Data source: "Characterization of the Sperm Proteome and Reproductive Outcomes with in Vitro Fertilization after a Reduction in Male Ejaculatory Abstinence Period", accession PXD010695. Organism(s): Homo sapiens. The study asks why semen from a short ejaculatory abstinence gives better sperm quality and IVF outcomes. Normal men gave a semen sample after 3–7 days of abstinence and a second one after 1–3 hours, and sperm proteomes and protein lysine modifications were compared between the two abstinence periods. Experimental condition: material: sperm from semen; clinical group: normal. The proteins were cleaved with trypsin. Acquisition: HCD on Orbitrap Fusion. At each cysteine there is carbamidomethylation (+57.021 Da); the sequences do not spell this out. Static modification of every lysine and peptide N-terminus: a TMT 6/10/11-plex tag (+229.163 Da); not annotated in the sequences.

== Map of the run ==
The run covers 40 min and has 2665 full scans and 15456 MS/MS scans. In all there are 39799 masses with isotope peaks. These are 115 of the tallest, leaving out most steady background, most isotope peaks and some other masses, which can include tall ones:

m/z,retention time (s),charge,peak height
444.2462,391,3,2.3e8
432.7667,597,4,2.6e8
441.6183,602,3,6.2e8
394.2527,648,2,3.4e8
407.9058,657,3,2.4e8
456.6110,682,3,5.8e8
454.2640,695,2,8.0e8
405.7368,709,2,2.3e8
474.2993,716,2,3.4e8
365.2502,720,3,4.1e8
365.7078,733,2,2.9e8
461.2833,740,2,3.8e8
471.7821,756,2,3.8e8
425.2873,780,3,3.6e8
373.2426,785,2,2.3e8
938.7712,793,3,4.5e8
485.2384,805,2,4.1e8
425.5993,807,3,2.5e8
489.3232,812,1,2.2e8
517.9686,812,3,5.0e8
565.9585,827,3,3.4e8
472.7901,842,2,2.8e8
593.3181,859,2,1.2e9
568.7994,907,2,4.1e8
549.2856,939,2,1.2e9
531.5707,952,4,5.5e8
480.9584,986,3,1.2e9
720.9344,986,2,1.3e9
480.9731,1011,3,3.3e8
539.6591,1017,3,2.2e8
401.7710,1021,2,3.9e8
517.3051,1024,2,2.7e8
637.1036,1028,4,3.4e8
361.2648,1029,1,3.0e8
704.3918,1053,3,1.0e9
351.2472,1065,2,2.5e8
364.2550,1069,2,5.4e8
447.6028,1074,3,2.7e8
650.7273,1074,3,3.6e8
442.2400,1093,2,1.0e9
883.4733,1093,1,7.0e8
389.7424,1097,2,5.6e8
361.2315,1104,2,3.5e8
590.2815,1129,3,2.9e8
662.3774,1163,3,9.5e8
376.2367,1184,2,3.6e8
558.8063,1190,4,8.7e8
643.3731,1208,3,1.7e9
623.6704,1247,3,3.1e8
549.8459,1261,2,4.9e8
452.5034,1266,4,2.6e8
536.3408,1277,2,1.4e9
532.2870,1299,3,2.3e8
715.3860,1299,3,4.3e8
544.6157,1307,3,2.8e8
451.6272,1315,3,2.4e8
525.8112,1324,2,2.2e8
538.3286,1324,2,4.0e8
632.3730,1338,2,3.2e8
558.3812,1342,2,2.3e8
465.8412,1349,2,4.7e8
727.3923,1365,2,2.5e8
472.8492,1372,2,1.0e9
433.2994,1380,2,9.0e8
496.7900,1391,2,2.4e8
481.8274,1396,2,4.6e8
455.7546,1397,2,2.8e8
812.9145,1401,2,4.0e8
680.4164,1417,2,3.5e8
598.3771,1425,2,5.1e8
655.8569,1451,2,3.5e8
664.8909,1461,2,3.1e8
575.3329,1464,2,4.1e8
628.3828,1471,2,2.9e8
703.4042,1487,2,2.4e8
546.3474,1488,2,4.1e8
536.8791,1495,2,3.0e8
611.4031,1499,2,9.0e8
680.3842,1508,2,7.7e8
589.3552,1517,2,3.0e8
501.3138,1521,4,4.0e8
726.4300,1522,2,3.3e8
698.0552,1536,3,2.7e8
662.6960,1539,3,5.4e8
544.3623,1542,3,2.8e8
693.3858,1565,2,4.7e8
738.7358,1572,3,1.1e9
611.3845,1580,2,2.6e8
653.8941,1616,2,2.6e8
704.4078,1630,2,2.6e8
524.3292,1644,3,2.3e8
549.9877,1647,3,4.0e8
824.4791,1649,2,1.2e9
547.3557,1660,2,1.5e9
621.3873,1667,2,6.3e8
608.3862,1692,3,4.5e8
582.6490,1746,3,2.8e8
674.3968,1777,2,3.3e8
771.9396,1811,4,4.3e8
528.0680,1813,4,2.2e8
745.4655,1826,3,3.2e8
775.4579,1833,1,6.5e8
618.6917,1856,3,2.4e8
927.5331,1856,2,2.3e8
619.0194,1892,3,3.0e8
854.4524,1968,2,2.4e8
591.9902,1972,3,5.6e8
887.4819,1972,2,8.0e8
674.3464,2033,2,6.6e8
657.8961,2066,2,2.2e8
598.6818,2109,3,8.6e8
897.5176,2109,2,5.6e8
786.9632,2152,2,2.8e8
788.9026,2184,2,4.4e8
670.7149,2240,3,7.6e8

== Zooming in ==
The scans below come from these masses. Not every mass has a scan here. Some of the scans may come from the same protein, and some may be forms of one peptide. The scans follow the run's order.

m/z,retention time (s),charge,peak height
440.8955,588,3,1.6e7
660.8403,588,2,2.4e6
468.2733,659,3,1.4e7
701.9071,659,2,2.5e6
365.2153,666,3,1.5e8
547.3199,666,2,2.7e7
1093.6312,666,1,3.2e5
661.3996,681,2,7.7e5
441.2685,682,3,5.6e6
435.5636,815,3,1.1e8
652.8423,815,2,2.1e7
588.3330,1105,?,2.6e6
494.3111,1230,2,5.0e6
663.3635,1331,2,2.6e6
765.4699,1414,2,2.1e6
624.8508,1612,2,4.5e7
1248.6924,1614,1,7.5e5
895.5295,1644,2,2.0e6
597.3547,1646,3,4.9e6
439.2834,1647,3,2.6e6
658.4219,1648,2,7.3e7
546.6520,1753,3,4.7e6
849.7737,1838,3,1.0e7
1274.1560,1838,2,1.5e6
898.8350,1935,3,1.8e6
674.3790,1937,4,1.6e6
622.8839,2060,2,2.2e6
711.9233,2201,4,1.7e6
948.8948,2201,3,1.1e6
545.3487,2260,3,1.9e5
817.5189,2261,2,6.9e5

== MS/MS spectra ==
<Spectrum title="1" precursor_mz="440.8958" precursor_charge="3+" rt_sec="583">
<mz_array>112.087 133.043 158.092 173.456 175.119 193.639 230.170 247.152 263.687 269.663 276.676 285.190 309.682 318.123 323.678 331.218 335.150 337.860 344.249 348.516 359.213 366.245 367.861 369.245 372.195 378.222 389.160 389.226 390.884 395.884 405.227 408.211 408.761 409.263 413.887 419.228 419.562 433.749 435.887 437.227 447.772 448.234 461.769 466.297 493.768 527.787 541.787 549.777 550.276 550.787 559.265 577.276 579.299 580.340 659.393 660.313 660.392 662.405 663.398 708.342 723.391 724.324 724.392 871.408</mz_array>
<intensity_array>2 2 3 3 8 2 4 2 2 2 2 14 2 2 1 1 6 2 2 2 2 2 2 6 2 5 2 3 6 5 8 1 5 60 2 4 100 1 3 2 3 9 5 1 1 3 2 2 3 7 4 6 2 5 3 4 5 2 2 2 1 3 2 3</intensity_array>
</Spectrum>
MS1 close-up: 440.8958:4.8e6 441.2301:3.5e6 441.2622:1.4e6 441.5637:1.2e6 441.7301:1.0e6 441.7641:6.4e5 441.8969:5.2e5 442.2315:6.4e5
Sequences that fit:
#1 RPNM[+15.9949]ELCR (0.90)
Identified fragments:
175.12  y1
335.15  y2
448.23  y3
577.28  y4
193.64  b1++
437.23  b5++
493.77  b6++
158.09  y1-NH3
318.12  y2-NH3
559.27  y4-H2O
660.31  y5-CH4SO
871.41  y7-CH4SO
466.30  b2-NH3
580.34  b3-NH3
419.56  prec-CH4SO+++
112.09  Imm-R-NH3
133.04  Imm-C(cam)
230.17  whole tag

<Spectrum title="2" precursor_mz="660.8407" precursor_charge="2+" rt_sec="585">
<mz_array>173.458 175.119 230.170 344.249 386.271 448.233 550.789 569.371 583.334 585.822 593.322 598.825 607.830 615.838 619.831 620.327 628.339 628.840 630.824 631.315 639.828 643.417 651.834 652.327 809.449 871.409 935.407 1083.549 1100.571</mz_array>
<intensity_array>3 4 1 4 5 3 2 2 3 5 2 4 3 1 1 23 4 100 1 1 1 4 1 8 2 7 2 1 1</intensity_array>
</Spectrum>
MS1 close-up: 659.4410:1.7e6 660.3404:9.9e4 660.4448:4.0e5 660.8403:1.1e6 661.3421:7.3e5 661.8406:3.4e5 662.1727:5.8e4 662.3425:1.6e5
Sequences that fit:
#1 RPNM[+15.9949]ELCR (0.90)
Identified fragments:
175.12  y1
448.23  y3
935.41  y7
386.27  b1
871.41  y7-CH4SO
809.45  b5-CH4SO
569.37  a3
628.84  prec-CH4SO++
651.83  prec-H2O++
652.33  prec-NH3++
230.17  whole tag

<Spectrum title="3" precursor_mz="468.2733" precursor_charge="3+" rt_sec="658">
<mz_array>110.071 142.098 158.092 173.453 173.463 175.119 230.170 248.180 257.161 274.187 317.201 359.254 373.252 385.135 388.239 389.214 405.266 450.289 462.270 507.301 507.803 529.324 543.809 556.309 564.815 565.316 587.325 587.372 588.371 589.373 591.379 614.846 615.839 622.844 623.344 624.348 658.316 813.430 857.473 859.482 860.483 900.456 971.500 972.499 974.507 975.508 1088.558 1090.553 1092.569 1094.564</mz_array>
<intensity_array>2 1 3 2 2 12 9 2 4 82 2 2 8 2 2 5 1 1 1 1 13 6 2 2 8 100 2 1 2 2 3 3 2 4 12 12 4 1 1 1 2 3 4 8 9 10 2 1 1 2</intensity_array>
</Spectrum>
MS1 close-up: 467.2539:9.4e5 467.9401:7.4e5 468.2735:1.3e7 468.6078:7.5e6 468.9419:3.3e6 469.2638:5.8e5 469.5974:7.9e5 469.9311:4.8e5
Sequences that fit:
#1 SAKPGDDVR (0.99)
Identified fragments:
175.12  y1
274.19  y2
389.21  y3
658.32  y6
543.81  y8++
317.20  b1
388.24  b2
373.25  b3++
450.29  b5++
507.80  b6++
565.32  b7++
614.85  b8++
158.09  y1-NH3
257.16  y2-NH3
556.31  b7-H2O++
462.27  prec-H2O+++
385.14  int. PGDD
230.17  whole tag

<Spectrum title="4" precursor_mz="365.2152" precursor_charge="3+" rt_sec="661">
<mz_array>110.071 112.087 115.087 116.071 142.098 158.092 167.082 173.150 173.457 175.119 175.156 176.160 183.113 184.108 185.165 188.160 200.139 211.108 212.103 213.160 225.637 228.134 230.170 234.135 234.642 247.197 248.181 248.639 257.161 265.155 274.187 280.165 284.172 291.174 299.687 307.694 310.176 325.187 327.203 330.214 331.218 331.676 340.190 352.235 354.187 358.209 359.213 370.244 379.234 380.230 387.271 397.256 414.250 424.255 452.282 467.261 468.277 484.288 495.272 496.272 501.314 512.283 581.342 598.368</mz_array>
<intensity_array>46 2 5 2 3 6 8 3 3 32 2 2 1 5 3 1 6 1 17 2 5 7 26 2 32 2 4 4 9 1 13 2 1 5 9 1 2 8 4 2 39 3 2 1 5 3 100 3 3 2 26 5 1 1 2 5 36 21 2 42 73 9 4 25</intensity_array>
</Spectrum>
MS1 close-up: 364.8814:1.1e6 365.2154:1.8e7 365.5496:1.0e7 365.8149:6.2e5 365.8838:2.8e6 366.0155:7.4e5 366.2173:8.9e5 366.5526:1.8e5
Sequences that fit:
#1 EHPNLVR (0.99)
Identified fragments:
175.12  y1
274.19  y2
387.27  y3
501.31  y4
598.37  y5
299.69  y5++
359.21  b1
496.27  b2
248.64  b2++
354.19  b4++
158.09  y1-NH3
257.16  y2-NH3
370.24  y3-NH3
484.29  y4-NH3
581.34  y5-NH3
291.17  y5-NH3++
331.22  a1
468.28  a2
184.11  int. PN-CO
185.17  int. LV-CO
200.14  int. NL-CO
212.10  int. PN
213.16  int. LV
228.13  int. NL
325.19  int. PNL
327.20  int. NLV
424.26  int. PNLV
110.07  Imm-H
112.09  Imm-R-NH3
230.17  whole tag

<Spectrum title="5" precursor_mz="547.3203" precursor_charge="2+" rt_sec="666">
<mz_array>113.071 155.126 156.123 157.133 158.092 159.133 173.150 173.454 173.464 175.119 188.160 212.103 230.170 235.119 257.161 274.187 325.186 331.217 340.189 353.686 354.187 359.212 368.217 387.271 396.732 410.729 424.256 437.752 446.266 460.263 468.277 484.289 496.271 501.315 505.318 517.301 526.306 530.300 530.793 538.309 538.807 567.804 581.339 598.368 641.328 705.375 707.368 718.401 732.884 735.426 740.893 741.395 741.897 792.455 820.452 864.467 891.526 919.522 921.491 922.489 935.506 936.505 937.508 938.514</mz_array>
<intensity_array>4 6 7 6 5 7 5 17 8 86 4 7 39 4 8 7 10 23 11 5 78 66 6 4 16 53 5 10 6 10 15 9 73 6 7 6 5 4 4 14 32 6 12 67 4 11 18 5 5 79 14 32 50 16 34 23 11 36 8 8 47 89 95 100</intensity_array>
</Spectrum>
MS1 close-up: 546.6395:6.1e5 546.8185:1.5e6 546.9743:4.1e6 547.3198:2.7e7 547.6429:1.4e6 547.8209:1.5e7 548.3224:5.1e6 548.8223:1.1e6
Same neutral mass as scan 4, at another charge and at about the same time. The peaks in common include that scan's b1, b2, b4++, y1, y2, y3, y4 and y5.
Sequences that fit:
#1 EHPNLVR (0.99)
Identified fragments:
175.12  y1
274.19  y2
387.27  y3
501.32  y4
598.37  y5
735.43  y6
368.22  y6++
359.21  b1
496.27  b2
707.37  b4
354.19  b4++
820.45  b5
410.73  b5++
919.52  b6
460.26  b6++
158.09  y1-NH3
257.16  y2-NH3
484.29  y4-NH3
581.34  y5-NH3
718.40  y6-NH3
331.22  a1
468.28  a2
792.46  a5
891.53  a6
538.31  prec-H2O++
538.81  prec-NH3++
212.10  int. PN
235.12  int. HP
325.19  int. PNL
424.26  int. PNLV
230.17  whole tag

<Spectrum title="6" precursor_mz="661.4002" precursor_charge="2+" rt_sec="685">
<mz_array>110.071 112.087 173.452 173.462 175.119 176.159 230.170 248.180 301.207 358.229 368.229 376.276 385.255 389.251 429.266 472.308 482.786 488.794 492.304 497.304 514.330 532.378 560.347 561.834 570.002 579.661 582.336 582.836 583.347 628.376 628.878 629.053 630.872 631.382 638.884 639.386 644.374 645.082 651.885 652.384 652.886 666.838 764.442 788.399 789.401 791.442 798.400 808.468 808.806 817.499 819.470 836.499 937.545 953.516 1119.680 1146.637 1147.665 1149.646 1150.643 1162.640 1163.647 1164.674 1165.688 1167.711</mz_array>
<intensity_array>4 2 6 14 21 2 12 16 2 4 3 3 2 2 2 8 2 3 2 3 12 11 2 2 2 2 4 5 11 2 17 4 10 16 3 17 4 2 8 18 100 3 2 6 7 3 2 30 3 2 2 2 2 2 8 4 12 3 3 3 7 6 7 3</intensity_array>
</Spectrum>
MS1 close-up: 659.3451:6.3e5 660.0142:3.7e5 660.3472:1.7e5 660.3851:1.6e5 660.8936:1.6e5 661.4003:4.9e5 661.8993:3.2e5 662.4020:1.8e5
Sequences that fit:
#1 QRPPQTPLR (0.95)
Identified fragments:
175.12  y1
385.26  y3
808.47  y7
482.79  y8++
358.23  b1
514.33  b2
836.50  b5
937.55  b6
1147.67  b8
368.23  y3-NH3
791.44  y7-NH3
497.30  b2-NH3
819.47  b5-NH3
1119.68  a8
652.38  prec-H2O++
652.89  prec-NH3++
112.09  Imm-R-NH3
230.17  whole tag

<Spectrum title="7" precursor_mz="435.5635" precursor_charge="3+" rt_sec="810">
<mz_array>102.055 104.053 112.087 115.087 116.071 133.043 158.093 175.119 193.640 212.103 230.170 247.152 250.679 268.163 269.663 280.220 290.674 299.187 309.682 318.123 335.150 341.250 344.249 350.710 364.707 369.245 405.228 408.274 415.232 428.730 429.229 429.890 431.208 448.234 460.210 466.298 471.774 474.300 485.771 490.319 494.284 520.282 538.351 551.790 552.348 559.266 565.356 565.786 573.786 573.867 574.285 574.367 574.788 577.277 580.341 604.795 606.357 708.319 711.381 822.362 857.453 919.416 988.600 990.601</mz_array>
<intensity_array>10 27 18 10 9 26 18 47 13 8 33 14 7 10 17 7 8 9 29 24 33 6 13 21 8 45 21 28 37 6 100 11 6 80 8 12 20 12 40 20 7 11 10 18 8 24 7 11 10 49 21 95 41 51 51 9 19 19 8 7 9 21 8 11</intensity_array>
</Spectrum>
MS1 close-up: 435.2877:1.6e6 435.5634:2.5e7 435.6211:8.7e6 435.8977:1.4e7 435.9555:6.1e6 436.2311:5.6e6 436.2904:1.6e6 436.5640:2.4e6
Relative to scan 1, this peptide measures about 16.00 Da lighter. Shared peaks include that scan's b1++, y1, y2, y3 and y4. Moved by the same mass, divided by the ion's charge: scan 1's b5++ to 429.23, b6++ to 485.77.
Sequences that fit:
#1 RPNMELCR (0.99)
Identified fragments:
175.12  y1
335.15  y2
448.23  y3
577.28  y4
708.32  y5
822.36  y6
919.42  y7
460.21  y7++
193.64  b1++
299.19  b3++
364.71  b4++
857.45  b5
429.23  b5++
485.77  b6++
565.79  b7++
158.09  y1-NH3
318.12  y2-NH3
431.21  y3-NH3
559.27  y4-H2O
466.30  b2-NH3
580.34  b3-NH3
290.67  b3-NH3++
711.38  b4-NH3
429.89  prec-NH3+++
212.10  int. PN
102.06  Imm-E
104.05  Imm-M
112.09  Imm-R-NH3
133.04  Imm-C(cam)
230.17  whole tag

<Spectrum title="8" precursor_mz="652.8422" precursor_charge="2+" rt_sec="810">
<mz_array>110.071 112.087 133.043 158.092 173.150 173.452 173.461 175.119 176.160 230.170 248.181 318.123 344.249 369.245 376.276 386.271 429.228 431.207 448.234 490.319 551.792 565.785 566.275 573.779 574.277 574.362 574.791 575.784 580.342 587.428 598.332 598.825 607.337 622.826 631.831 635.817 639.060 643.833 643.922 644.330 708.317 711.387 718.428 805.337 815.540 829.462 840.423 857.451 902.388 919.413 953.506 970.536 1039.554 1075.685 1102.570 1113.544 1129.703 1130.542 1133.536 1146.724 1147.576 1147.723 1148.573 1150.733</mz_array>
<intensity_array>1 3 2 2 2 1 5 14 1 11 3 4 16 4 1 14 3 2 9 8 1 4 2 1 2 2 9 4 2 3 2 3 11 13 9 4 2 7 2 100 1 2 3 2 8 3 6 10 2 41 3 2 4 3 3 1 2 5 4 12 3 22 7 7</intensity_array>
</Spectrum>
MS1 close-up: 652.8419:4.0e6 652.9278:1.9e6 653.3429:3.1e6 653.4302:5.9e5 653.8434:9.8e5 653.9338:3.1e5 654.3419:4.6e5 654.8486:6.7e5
Same neutral mass as scan 7, in a different charge state and at about the same time. Recurring here: scan 7's b5, b5++, b7++, y1, y3, y5 and y7.
Sequences that fit:
#1 RPNMELCR (0.99)
Identified fragments:
175.12  y1
448.23  y3
708.32  y5
919.41  y7
386.27  b1
857.45  b5
429.23  b5++
970.54  b6
565.79  b7++
158.09  y1-NH3
318.12  y2-NH3
431.21  y3-NH3
805.34  y6-NH3
902.39  y7-NH3
580.34  b3-NH3
711.39  b4-NH3
840.42  b5-NH3
953.51  b6-NH3
1113.54  b7-NH3
643.83  prec-H2O++
644.33  prec-NH3++
112.09  Imm-R-NH3
133.04  Imm-C(cam)
230.17  whole tag

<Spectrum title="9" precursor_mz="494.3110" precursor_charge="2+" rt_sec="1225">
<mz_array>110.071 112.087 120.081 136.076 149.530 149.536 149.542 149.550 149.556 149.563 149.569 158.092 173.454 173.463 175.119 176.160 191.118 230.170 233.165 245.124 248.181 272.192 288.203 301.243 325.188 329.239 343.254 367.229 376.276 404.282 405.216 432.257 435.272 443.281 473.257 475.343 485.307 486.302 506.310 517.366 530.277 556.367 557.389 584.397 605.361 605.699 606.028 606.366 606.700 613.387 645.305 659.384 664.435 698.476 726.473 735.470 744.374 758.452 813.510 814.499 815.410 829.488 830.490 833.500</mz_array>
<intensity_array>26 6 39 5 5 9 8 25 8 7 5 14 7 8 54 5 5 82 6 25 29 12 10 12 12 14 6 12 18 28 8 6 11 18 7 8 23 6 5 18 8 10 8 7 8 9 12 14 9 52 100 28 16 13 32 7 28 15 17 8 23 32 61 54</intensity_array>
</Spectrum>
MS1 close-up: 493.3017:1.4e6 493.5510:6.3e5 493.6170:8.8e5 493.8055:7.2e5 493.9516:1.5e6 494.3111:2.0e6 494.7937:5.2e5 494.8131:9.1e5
Sequences that fit:
#1 VNLGLSR (0.98)
Identified fragments:
175.12  y1
432.26  y4
659.38  y6
329.24  b1
443.28  b2
556.37  b3
613.39  b4
726.47  b5
813.51  b6
158.09  y1-NH3
245.12  y2-NH3
301.24  a1
698.48  a5
485.31  prec-H2O++
112.09  Imm-R-NH3
230.17  whole tag

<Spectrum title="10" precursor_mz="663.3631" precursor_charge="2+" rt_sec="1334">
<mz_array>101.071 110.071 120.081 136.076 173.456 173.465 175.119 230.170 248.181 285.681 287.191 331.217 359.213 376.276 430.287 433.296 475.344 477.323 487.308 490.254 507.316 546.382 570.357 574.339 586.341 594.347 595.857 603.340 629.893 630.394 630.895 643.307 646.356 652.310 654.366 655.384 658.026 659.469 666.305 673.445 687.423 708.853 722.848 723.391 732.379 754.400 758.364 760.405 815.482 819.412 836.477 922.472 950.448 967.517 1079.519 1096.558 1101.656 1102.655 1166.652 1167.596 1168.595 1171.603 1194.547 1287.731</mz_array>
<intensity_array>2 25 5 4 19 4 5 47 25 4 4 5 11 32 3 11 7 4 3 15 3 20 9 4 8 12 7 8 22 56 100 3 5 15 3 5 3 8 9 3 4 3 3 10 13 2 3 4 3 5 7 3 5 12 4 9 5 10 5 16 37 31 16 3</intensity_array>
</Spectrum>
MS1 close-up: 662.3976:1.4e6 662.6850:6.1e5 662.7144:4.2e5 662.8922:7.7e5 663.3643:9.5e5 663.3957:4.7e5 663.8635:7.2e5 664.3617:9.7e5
Sequences that fit:
#1 EMIESMK (0.99)
Identified fragments:
376.28  y1
507.32  y2
594.35  y3
723.39  y4
836.48  y5
967.52  y6
359.21  b1
490.25  b2
603.34  b3
732.38  b4
819.41  b5
950.45  b6
331.22  a1
230.17  whole tag

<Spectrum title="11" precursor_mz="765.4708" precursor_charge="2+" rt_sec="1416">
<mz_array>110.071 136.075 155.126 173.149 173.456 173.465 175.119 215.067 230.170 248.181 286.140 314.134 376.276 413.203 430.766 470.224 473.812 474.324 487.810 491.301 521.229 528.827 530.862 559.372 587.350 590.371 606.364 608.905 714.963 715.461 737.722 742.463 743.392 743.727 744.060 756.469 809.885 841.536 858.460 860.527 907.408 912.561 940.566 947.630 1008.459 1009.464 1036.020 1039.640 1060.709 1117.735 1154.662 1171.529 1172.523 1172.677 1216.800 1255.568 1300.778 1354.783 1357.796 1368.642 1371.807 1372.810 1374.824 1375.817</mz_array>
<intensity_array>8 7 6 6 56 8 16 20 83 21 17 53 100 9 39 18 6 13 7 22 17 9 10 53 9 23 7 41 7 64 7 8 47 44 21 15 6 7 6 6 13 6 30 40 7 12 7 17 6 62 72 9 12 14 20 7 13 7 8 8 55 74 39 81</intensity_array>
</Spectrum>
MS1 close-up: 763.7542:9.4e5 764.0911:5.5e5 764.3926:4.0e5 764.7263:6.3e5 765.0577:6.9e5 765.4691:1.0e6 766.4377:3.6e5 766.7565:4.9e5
Sequences that fit: no peptide assigned

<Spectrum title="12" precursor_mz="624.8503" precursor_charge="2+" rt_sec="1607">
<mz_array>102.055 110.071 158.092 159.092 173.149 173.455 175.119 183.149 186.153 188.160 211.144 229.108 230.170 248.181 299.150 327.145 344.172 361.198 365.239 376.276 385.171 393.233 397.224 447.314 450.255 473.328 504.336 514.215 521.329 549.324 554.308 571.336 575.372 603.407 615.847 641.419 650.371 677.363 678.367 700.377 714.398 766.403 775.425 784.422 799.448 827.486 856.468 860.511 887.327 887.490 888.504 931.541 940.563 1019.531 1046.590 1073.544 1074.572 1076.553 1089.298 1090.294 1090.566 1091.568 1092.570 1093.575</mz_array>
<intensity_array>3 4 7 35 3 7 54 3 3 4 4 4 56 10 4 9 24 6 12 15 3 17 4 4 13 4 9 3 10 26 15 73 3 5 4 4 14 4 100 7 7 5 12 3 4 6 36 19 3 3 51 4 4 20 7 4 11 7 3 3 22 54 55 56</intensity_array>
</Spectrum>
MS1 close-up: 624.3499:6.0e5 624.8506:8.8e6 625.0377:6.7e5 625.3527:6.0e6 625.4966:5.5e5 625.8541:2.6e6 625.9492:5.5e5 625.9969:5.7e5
Sequences that fit:
#1 YGVEPLWR (0.99)
Identified fragments:
175.12  y1
361.20  y2
571.34  y4
700.38  y5
799.45  y6
856.47  y7
393.23  b1
450.26  b2
549.32  b3
678.37  b4
775.43  b5
888.50  b6
158.09  y1-NH3
344.17  y2-NH3
554.31  y4-NH3
365.24  a1
521.33  a3
650.37  a4
860.51  a6
615.85  prec-H2O++
183.15  int. PL-CO
211.14  int. PL
397.22  int. PLW
102.06  Imm-E
159.09  Imm-W
230.17  whole tag

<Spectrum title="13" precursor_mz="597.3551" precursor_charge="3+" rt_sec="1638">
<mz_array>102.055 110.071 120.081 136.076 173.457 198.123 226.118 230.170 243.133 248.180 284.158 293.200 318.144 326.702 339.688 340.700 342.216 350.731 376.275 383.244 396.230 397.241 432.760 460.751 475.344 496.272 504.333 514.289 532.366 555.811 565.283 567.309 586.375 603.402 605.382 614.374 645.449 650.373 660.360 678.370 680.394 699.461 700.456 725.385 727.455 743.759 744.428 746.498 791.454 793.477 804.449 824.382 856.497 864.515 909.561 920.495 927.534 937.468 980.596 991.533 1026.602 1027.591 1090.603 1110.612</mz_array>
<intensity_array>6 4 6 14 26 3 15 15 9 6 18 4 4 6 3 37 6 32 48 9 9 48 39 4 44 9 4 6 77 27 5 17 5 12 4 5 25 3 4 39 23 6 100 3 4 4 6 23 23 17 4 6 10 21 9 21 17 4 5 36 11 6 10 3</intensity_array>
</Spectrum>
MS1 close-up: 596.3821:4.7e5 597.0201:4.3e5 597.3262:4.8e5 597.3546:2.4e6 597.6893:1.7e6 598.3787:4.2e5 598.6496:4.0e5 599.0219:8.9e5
Sequences that fit:
#1 M[+15.9949]TSILEAVPQVK (0.99)
Identified fragments:
376.28  y1
475.34  y2
603.40  y3
700.46  y4
350.73  y4++
565.28  b3
678.37  b4
791.45  b5
920.50  b6
991.53  b7
1090.60  b8
586.38  y3-NH3
342.22  y4-NH3++
614.37  b4-CH4SO
660.36  b4-H2O
727.46  b5-CH4SO
856.50  b6-CH4SO
927.53  b7-CH4SO
1026.60  b8-CH4SO
650.37  a4
102.06  Imm-E
230.17  whole tag

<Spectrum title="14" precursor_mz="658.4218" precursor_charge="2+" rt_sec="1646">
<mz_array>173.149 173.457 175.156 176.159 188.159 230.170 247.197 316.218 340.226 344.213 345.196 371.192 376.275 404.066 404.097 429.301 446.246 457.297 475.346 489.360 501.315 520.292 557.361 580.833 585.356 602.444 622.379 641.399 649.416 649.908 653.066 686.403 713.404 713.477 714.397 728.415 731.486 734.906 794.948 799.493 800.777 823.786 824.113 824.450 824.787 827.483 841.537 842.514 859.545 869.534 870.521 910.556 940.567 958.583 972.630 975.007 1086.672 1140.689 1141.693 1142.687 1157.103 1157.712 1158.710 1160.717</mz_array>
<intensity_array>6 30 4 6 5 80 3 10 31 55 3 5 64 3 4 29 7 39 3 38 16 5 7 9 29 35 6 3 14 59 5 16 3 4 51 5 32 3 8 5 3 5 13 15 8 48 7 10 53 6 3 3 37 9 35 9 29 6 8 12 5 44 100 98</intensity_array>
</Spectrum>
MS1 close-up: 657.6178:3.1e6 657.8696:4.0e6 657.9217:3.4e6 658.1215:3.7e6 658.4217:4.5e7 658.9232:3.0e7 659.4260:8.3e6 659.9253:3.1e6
Sequences that fit:
#1 NIQELLK (0.99)
Identified fragments:
376.28  y1
489.36  y2
602.44  y3
731.49  y4
859.55  y5
972.63  y6
344.21  b1
457.30  b2
585.36  b3
714.40  b4
827.48  b5
940.57  b6
713.48  y4-H2O
841.54  y5-H2O
842.51  y5-NH3
316.22  a1
429.30  a2
557.36  a3
686.40  a4
799.49  a5
649.42  prec-H2O++
649.91  prec-NH3++
371.19  int. IQE
230.17  whole tag

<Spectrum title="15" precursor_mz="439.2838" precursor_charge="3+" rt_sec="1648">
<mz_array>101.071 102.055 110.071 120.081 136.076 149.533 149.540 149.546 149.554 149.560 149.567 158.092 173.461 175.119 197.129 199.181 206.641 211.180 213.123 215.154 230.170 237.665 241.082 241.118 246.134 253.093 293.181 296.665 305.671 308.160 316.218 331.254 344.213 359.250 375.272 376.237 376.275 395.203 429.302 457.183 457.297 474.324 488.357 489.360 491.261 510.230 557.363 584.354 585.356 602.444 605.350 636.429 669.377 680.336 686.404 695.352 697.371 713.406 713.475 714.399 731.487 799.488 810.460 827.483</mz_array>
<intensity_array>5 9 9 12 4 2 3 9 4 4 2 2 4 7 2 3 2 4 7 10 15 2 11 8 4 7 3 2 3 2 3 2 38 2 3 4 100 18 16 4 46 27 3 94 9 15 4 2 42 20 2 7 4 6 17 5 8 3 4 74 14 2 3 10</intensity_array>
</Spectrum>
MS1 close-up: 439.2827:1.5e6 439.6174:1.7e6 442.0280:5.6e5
The same neutral mass as scan 14, in a different charge state and at about the same time. Shared peaks include scan 14's b2, b3, b4, b5, y1, y2, y3 and y4.
Sequences that fit:
#1 NIQELLK (0.99)
Identified fragments:
376.28  y1
489.36  y2
602.44  y3
731.49  y4
344.21  b1
457.30  b2
585.36  b3
714.40  b4
827.48  b5
359.25  y1-NH3
713.48  y4-H2O
697.37  b4-NH3
810.46  b5-NH3
316.22  a1
429.30  a2
557.36  a3
686.40  a4
799.49  a5
101.07  Imm-Q
102.06  Imm-E
230.17  whole tag

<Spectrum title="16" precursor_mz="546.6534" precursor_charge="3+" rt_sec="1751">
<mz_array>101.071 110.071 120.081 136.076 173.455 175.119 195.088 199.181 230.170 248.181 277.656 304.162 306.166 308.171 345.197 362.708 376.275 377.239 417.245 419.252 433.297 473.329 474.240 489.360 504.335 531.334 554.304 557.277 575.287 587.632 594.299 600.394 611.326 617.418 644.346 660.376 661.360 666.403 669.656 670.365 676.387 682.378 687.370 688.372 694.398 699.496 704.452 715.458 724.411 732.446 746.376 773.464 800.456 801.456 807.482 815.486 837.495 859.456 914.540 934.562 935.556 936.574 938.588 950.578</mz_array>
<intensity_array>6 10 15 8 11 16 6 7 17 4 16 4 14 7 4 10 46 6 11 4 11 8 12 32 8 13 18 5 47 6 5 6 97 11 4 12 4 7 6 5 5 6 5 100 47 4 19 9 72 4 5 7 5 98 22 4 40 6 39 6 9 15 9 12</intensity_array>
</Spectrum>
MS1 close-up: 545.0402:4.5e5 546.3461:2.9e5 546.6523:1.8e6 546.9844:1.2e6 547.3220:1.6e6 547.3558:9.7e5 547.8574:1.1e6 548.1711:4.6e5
Sequences that fit:
#1 EDTLLLIGHLER (0.99)
Identified fragments:
175.12  y1
304.16  y2
417.25  y3
554.30  y4
277.66  y4++
611.33  y5
306.17  y5++
724.41  y6
362.71  y6++
837.50  y7
419.25  y7++
950.58  y8
474.24  b2
575.29  b3
688.37  b4
801.46  b5
914.54  b6
594.30  y5-NH3
557.28  b3-H2O
670.37  b4-H2O
660.38  a4
773.46  a5
195.09  int. GH
308.17  int. IGH
110.07  Imm-H
230.17  whole tag

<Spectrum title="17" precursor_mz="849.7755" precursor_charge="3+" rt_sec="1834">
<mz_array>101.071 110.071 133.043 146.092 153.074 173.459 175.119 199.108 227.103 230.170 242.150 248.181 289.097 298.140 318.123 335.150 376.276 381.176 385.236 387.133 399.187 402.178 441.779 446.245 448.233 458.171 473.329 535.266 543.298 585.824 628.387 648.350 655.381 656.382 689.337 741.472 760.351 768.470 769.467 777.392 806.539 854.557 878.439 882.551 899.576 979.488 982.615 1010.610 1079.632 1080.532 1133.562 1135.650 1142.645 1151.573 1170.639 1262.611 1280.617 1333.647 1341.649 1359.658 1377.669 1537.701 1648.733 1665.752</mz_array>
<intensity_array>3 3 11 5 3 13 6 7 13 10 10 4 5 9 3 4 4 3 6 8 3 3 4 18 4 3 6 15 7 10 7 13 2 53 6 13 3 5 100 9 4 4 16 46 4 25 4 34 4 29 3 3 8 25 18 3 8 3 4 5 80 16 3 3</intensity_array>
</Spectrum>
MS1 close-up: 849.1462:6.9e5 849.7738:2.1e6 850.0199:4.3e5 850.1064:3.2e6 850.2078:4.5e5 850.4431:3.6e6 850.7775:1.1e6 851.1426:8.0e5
Sequences that fit:
#1 SEPLLLQCPEATTTELSLCR (0.99)
Identified fragments:
175.12  y1
335.15  y2
448.23  y3
535.27  y4
648.35  y5
777.39  y6
878.44  y7
979.49  y8
1080.53  y9
1151.57  y10
1280.62  y11
1377.67  y12
689.34  y12++
1537.70  y13
1665.75  y14
446.25  b2
543.30  b3
656.38  b4
769.47  b5
882.55  b6
1010.61  b7
1170.64  b8
318.12  y2-NH3
1133.56  y10-H2O
1262.61  y11-H2O
1359.66  y12-H2O
1648.73  y14-NH3
628.39  a4
741.47  a5
854.56  a6
982.62  a7
1142.65  a8
199.11  int. EP-CO
227.10  int. EP
242.15  int. LQ
289.10  int. QC
298.14  int. PEA
387.13  int. CPE
399.19  int. PEAT
402.18  int. LQC
458.17  int. CPEA
101.07  Imm-Q
133.04  Imm-C(cam)
230.17  whole tag

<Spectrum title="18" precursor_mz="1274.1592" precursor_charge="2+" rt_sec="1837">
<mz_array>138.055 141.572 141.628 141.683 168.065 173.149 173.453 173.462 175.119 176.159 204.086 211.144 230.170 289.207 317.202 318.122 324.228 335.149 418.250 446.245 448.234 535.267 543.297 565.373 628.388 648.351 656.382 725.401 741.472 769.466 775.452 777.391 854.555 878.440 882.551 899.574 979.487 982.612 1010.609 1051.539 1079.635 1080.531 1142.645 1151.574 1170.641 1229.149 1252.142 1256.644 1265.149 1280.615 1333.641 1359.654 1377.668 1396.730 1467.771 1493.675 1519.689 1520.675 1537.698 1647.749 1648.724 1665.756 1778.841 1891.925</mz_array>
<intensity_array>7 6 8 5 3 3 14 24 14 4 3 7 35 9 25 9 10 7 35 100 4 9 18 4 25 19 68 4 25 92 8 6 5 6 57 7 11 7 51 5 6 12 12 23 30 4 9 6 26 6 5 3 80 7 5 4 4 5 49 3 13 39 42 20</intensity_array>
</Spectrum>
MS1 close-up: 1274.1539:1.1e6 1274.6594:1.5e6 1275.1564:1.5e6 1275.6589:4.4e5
The same neutral mass as scan 17, at another charge and at about the same time. Shared peaks include that scan's y7, y8, y9, y10, y11, y12, y13 and y14.
Sequences that fit:
#1 SEPLLLQCPEATTTELSLCR (0.99)
Identified fragments:
175.12  y1
335.15  y2
448.23  y3
535.27  y4
648.35  y5
777.39  y6
878.44  y7
979.49  y8
1080.53  y9
1151.57  y10
1280.62  y11
1377.67  y12
1537.70  y13
1665.76  y14
1778.84  y15
1891.93  y16
1051.54  y18++
317.20  b1
446.25  b2
543.30  b3
656.38  b4
769.47  b5
882.55  b6
1010.61  b7
1170.64  b8
1396.73  b10
1467.77  b11
318.12  y2-NH3
1359.65  y12-H2O
1519.69  y13-H2O
1520.68  y13-NH3
1647.75  y14-H2O
1648.72  y14-NH3
289.21  a1
418.25  a2
628.39  a4
741.47  a5
854.56  a6
982.61  a7
1142.65  a8
1265.15  prec-H2O++
211.14  int. PL
324.23  int. PLL
565.37  int. PLLLQ
725.40  int. PLLLQC
230.17  whole tag

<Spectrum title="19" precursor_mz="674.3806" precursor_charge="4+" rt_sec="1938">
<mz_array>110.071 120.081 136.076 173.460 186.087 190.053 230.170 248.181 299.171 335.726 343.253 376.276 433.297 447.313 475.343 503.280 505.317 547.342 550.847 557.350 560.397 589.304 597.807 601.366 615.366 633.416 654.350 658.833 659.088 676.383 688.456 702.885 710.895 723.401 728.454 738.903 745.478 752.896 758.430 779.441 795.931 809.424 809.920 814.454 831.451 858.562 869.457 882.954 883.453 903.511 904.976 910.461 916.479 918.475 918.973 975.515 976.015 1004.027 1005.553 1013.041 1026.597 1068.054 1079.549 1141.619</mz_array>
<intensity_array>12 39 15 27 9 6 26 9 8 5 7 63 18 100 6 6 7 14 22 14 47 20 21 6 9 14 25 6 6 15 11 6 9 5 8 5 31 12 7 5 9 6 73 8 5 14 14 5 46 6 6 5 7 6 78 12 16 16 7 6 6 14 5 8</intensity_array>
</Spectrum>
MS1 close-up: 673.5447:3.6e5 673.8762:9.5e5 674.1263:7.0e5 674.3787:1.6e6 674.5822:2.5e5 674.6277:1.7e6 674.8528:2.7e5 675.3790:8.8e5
Sequences that fit:
#1 IVDWKEDCNFALGQLAK (0.99)
Identified fragments:
376.28  y1
447.31  y2
560.40  y3
688.46  y4
745.48  y5
858.56  y6
343.25  b1
557.35  b3
550.85  b5++
615.37  b6++
752.90  b8++
809.92  b9++
883.45  b10++
918.97  b11++
975.52  b12++
1004.03  b13++
1068.05  b14++
728.45  y5-NH3
910.46  b11-NH3++
186.09  int. GQ
299.17  int. LGQ
120.08  Imm-F
230.17  whole tag
976.02  b12++ isotope

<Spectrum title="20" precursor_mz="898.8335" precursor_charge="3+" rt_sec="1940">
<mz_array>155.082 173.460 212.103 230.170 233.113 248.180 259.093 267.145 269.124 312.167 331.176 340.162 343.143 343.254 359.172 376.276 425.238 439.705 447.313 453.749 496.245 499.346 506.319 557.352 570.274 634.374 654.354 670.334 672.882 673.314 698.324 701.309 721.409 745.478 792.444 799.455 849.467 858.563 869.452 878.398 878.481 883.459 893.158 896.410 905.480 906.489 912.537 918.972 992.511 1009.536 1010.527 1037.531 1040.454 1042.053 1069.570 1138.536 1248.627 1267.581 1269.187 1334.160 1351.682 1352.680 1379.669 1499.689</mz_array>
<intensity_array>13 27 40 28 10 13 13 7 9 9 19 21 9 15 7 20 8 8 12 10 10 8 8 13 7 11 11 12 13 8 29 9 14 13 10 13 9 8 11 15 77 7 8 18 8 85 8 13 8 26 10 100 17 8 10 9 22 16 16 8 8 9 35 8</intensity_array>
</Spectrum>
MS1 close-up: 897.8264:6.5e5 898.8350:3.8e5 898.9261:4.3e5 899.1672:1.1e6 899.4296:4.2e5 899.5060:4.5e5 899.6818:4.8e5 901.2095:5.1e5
Same neutral mass as scan 19, at another charge and at about the same time. The peaks in common include scan 19's b1, b3, b10++, b11++, y1, y2, y5 and y6.
Sequences that fit:
#1 IVDWKEDCNFALGQLAK (0.90)
Identified fragments:
376.28  y1
447.31  y2
745.48  y5
858.56  y6
1069.57  y14++
343.25  b1
557.35  b3
672.88  b7++
883.46  b10++
918.97  b11++
893.16  prec-NH3+++
230.17  whole tag

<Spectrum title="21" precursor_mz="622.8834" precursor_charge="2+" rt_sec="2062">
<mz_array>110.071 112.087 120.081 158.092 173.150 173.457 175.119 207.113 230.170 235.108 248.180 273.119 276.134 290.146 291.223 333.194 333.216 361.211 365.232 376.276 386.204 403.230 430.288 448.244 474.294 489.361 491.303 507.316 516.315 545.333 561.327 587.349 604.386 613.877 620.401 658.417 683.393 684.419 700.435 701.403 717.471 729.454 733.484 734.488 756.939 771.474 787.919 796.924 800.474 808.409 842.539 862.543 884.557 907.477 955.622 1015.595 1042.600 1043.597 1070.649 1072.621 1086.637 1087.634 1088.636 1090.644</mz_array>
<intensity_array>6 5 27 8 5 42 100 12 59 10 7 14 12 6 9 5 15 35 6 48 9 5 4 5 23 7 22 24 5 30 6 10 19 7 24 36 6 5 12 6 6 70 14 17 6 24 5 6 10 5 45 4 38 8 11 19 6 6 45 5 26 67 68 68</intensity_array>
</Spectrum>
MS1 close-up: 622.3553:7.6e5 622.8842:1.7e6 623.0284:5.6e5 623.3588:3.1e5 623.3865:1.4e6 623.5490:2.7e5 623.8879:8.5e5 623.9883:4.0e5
Sequences that fit:
#1 MLALALLDR (0.99)
Identified fragments:
175.12  y1
290.15  y2
403.23  y3
516.32  y4
587.35  y5
700.44  y6
771.47  y7
884.56  y8
361.21  b1
474.29  b2
545.33  b3
658.42  b4
729.45  b5
842.54  b6
955.62  b7
1070.65  b8
158.09  y1-NH3
273.12  y2-NH3
386.20  y3-NH3
333.22  a1
613.88  prec-H2O++
112.09  Imm-R-NH3
230.17  whole tag

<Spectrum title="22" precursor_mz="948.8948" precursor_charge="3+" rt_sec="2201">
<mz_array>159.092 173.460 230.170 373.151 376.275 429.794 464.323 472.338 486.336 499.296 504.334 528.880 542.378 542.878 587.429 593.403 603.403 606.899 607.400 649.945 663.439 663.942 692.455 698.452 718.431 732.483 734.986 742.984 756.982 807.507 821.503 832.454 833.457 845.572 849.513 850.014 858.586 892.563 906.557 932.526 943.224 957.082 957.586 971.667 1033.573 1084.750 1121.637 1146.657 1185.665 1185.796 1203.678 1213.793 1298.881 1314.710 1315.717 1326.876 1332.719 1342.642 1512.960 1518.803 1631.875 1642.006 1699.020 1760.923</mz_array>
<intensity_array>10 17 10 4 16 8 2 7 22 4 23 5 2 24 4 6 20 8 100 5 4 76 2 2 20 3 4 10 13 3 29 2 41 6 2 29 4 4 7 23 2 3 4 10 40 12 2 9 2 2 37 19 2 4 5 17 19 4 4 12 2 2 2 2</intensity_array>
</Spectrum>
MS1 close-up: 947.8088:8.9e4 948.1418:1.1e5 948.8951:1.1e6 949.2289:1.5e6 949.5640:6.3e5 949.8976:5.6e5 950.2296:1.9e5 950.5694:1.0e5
Sequences that fit:
#1 KGLTLIELWEGLTVDDVQK (0.99)
Identified fragments:
376.28  y1
504.33  y2
603.40  y3
718.43  y4
833.46  y5
932.53  y6
1033.57  y7
1146.66  y8
1203.68  y9
1332.72  y10
1518.80  y11
1631.88  y12
1760.92  y13
587.43  b1
858.59  b4
429.79  b4++
971.67  b5
486.34  b5++
1084.75  b6
542.88  b6++
1213.79  b7
607.40  b7++
1326.88  b8
663.94  b8++
1512.96  b9
756.98  b9++
1642.01  b10
821.50  b10++
1699.02  b11
850.01  b11++
906.56  b12++
957.08  b13++
1121.64  b16++
1185.67  y9-H2O
1314.71  y10-H2O
1185.80  a7
1298.88  a8
943.22  prec-NH3+++
373.15  int. WEG
159.09  Imm-W
230.17  whole tag
957.59  b13++ isotope
1315.72  y10-H2O isotope

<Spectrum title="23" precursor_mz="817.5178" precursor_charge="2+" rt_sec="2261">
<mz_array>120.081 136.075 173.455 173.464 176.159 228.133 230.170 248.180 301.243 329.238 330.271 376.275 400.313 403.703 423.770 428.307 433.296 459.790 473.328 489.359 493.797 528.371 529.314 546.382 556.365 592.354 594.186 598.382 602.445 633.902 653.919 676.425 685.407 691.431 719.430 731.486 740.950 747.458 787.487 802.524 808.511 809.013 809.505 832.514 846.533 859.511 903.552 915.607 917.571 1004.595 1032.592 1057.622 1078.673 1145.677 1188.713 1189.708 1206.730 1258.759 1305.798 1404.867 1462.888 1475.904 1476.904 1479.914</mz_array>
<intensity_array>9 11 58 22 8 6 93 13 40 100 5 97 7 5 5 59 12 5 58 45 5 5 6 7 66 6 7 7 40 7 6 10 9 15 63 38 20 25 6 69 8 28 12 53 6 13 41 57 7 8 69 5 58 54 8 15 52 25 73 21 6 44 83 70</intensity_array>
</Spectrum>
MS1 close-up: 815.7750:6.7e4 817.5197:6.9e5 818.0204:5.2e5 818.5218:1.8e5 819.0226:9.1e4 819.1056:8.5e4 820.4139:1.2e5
Sequences that fit:
#1 VVQYLAELLK (0.99)
Identified fragments:
376.28  y1
489.36  y2
602.45  y3
731.49  y4
802.52  y5
915.61  y6
1078.67  y7
1206.73  y8
1305.80  y9
329.24  b1
428.31  b2
556.37  b3
719.43  b4
832.51  b5
903.55  b6
1032.59  b7
1145.68  b8
1258.76  b9
1188.71  y8-H2O
1189.71  y8-NH3
301.24  a1
400.31  a2
528.37  a3
691.43  a4
1004.60  a7
808.51  prec-H2O++
809.01  prec-NH3++
228.13  int. VQ
136.08  Imm-Y
230.17  whole tag

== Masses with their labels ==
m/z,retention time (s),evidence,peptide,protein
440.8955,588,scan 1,RPNM[+15.9949]ELCR,TEKT4 (or a close relative)
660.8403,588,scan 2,RPNM[+15.9949]ELCR,TEKT4 (or a close relative)
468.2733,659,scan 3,SAKPGDDVR,OXCT1
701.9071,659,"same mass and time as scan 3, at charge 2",SAKPGDDVR,OXCT1
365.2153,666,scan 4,EHPNLVR,TEKT4
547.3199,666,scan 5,EHPNLVR,TEKT4
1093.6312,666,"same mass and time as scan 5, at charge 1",EHPNLVR,TEKT4
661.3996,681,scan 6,QRPPQTPLR,FAM120A
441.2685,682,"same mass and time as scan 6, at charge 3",QRPPQTPLR,FAM120A
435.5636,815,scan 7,RPNMELCR,TEKT4 (or a close relative)
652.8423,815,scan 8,RPNMELCR,TEKT4 (or a close relative)
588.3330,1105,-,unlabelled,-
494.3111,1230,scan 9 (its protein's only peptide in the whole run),VNLGLSR,TMEM141 (rests on one peptide)
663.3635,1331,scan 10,EMIESMK,NNT
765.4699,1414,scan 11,unlabelled,-
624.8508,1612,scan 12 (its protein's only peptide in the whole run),YGVEPLWR,TEKTIP1 (rests on one peptide)
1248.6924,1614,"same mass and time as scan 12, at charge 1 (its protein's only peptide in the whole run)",YGVEPLWR,TEKTIP1 (rests on one peptide)
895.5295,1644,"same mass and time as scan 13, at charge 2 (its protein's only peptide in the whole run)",M[+15.9949]TSILEAVPQVK,GMPR (rests on one peptide)
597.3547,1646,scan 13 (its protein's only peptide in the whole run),M[+15.9949]TSILEAVPQVK,GMPR (rests on one peptide)
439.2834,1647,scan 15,NIQELLK,TEKT4
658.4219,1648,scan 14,NIQELLK,TEKT4
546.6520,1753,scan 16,EDTLLLIGHLER,NUP205
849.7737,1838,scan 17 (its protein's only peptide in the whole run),SEPLLLQCPEATTTELSLCR,TRIML1 (rests on one peptide)
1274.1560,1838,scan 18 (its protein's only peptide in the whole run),SEPLLLQCPEATTTELSLCR,TRIML1 (rests on one peptide)
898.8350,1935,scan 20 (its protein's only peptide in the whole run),IVDWKEDCNFALGQLAK,DIS3L2 (rests on one peptide)
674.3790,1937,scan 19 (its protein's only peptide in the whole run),IVDWKEDCNFALGQLAK,DIS3L2 (rests on one peptide)
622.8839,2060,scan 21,MLALALLDR,NUP205
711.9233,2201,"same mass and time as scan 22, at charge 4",KGLTLIELWEGLTVDDVQK,OXCT1
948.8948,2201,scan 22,KGLTLIELWEGLTVDDVQK,OXCT1
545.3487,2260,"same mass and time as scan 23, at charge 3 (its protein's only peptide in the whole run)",VVQYLAELLK,SMCR8 (rests on one peptide)
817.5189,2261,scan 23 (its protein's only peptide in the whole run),VVQYLAELLK,SMCR8 (rests on one peptide)

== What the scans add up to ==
- Scans 1, 2, 4, 5, 7, 8, 14 and 15: 3 peptides of Tektin-4 (TEKT4, Q8WW24). These scans cover residues 151-157, 173-179 and 351-358 of its 435 residues. 1 of the peptides could also come from a close relative.
- Scans 3 and 22: 2 peptides of Succinyl-CoA:3-ketoacid coenzyme A transferase 1, mitochondrial (OXCT1, P55809). These scans cover residues 294-302 and 482-500 of its 520 residues.
- Scans 16 and 21: 2 peptides of Nuclear pore complex protein Nup205 (NUP205, Q92621). These scans cover residues 244-255 and 1494-1502 of its 2012 residues.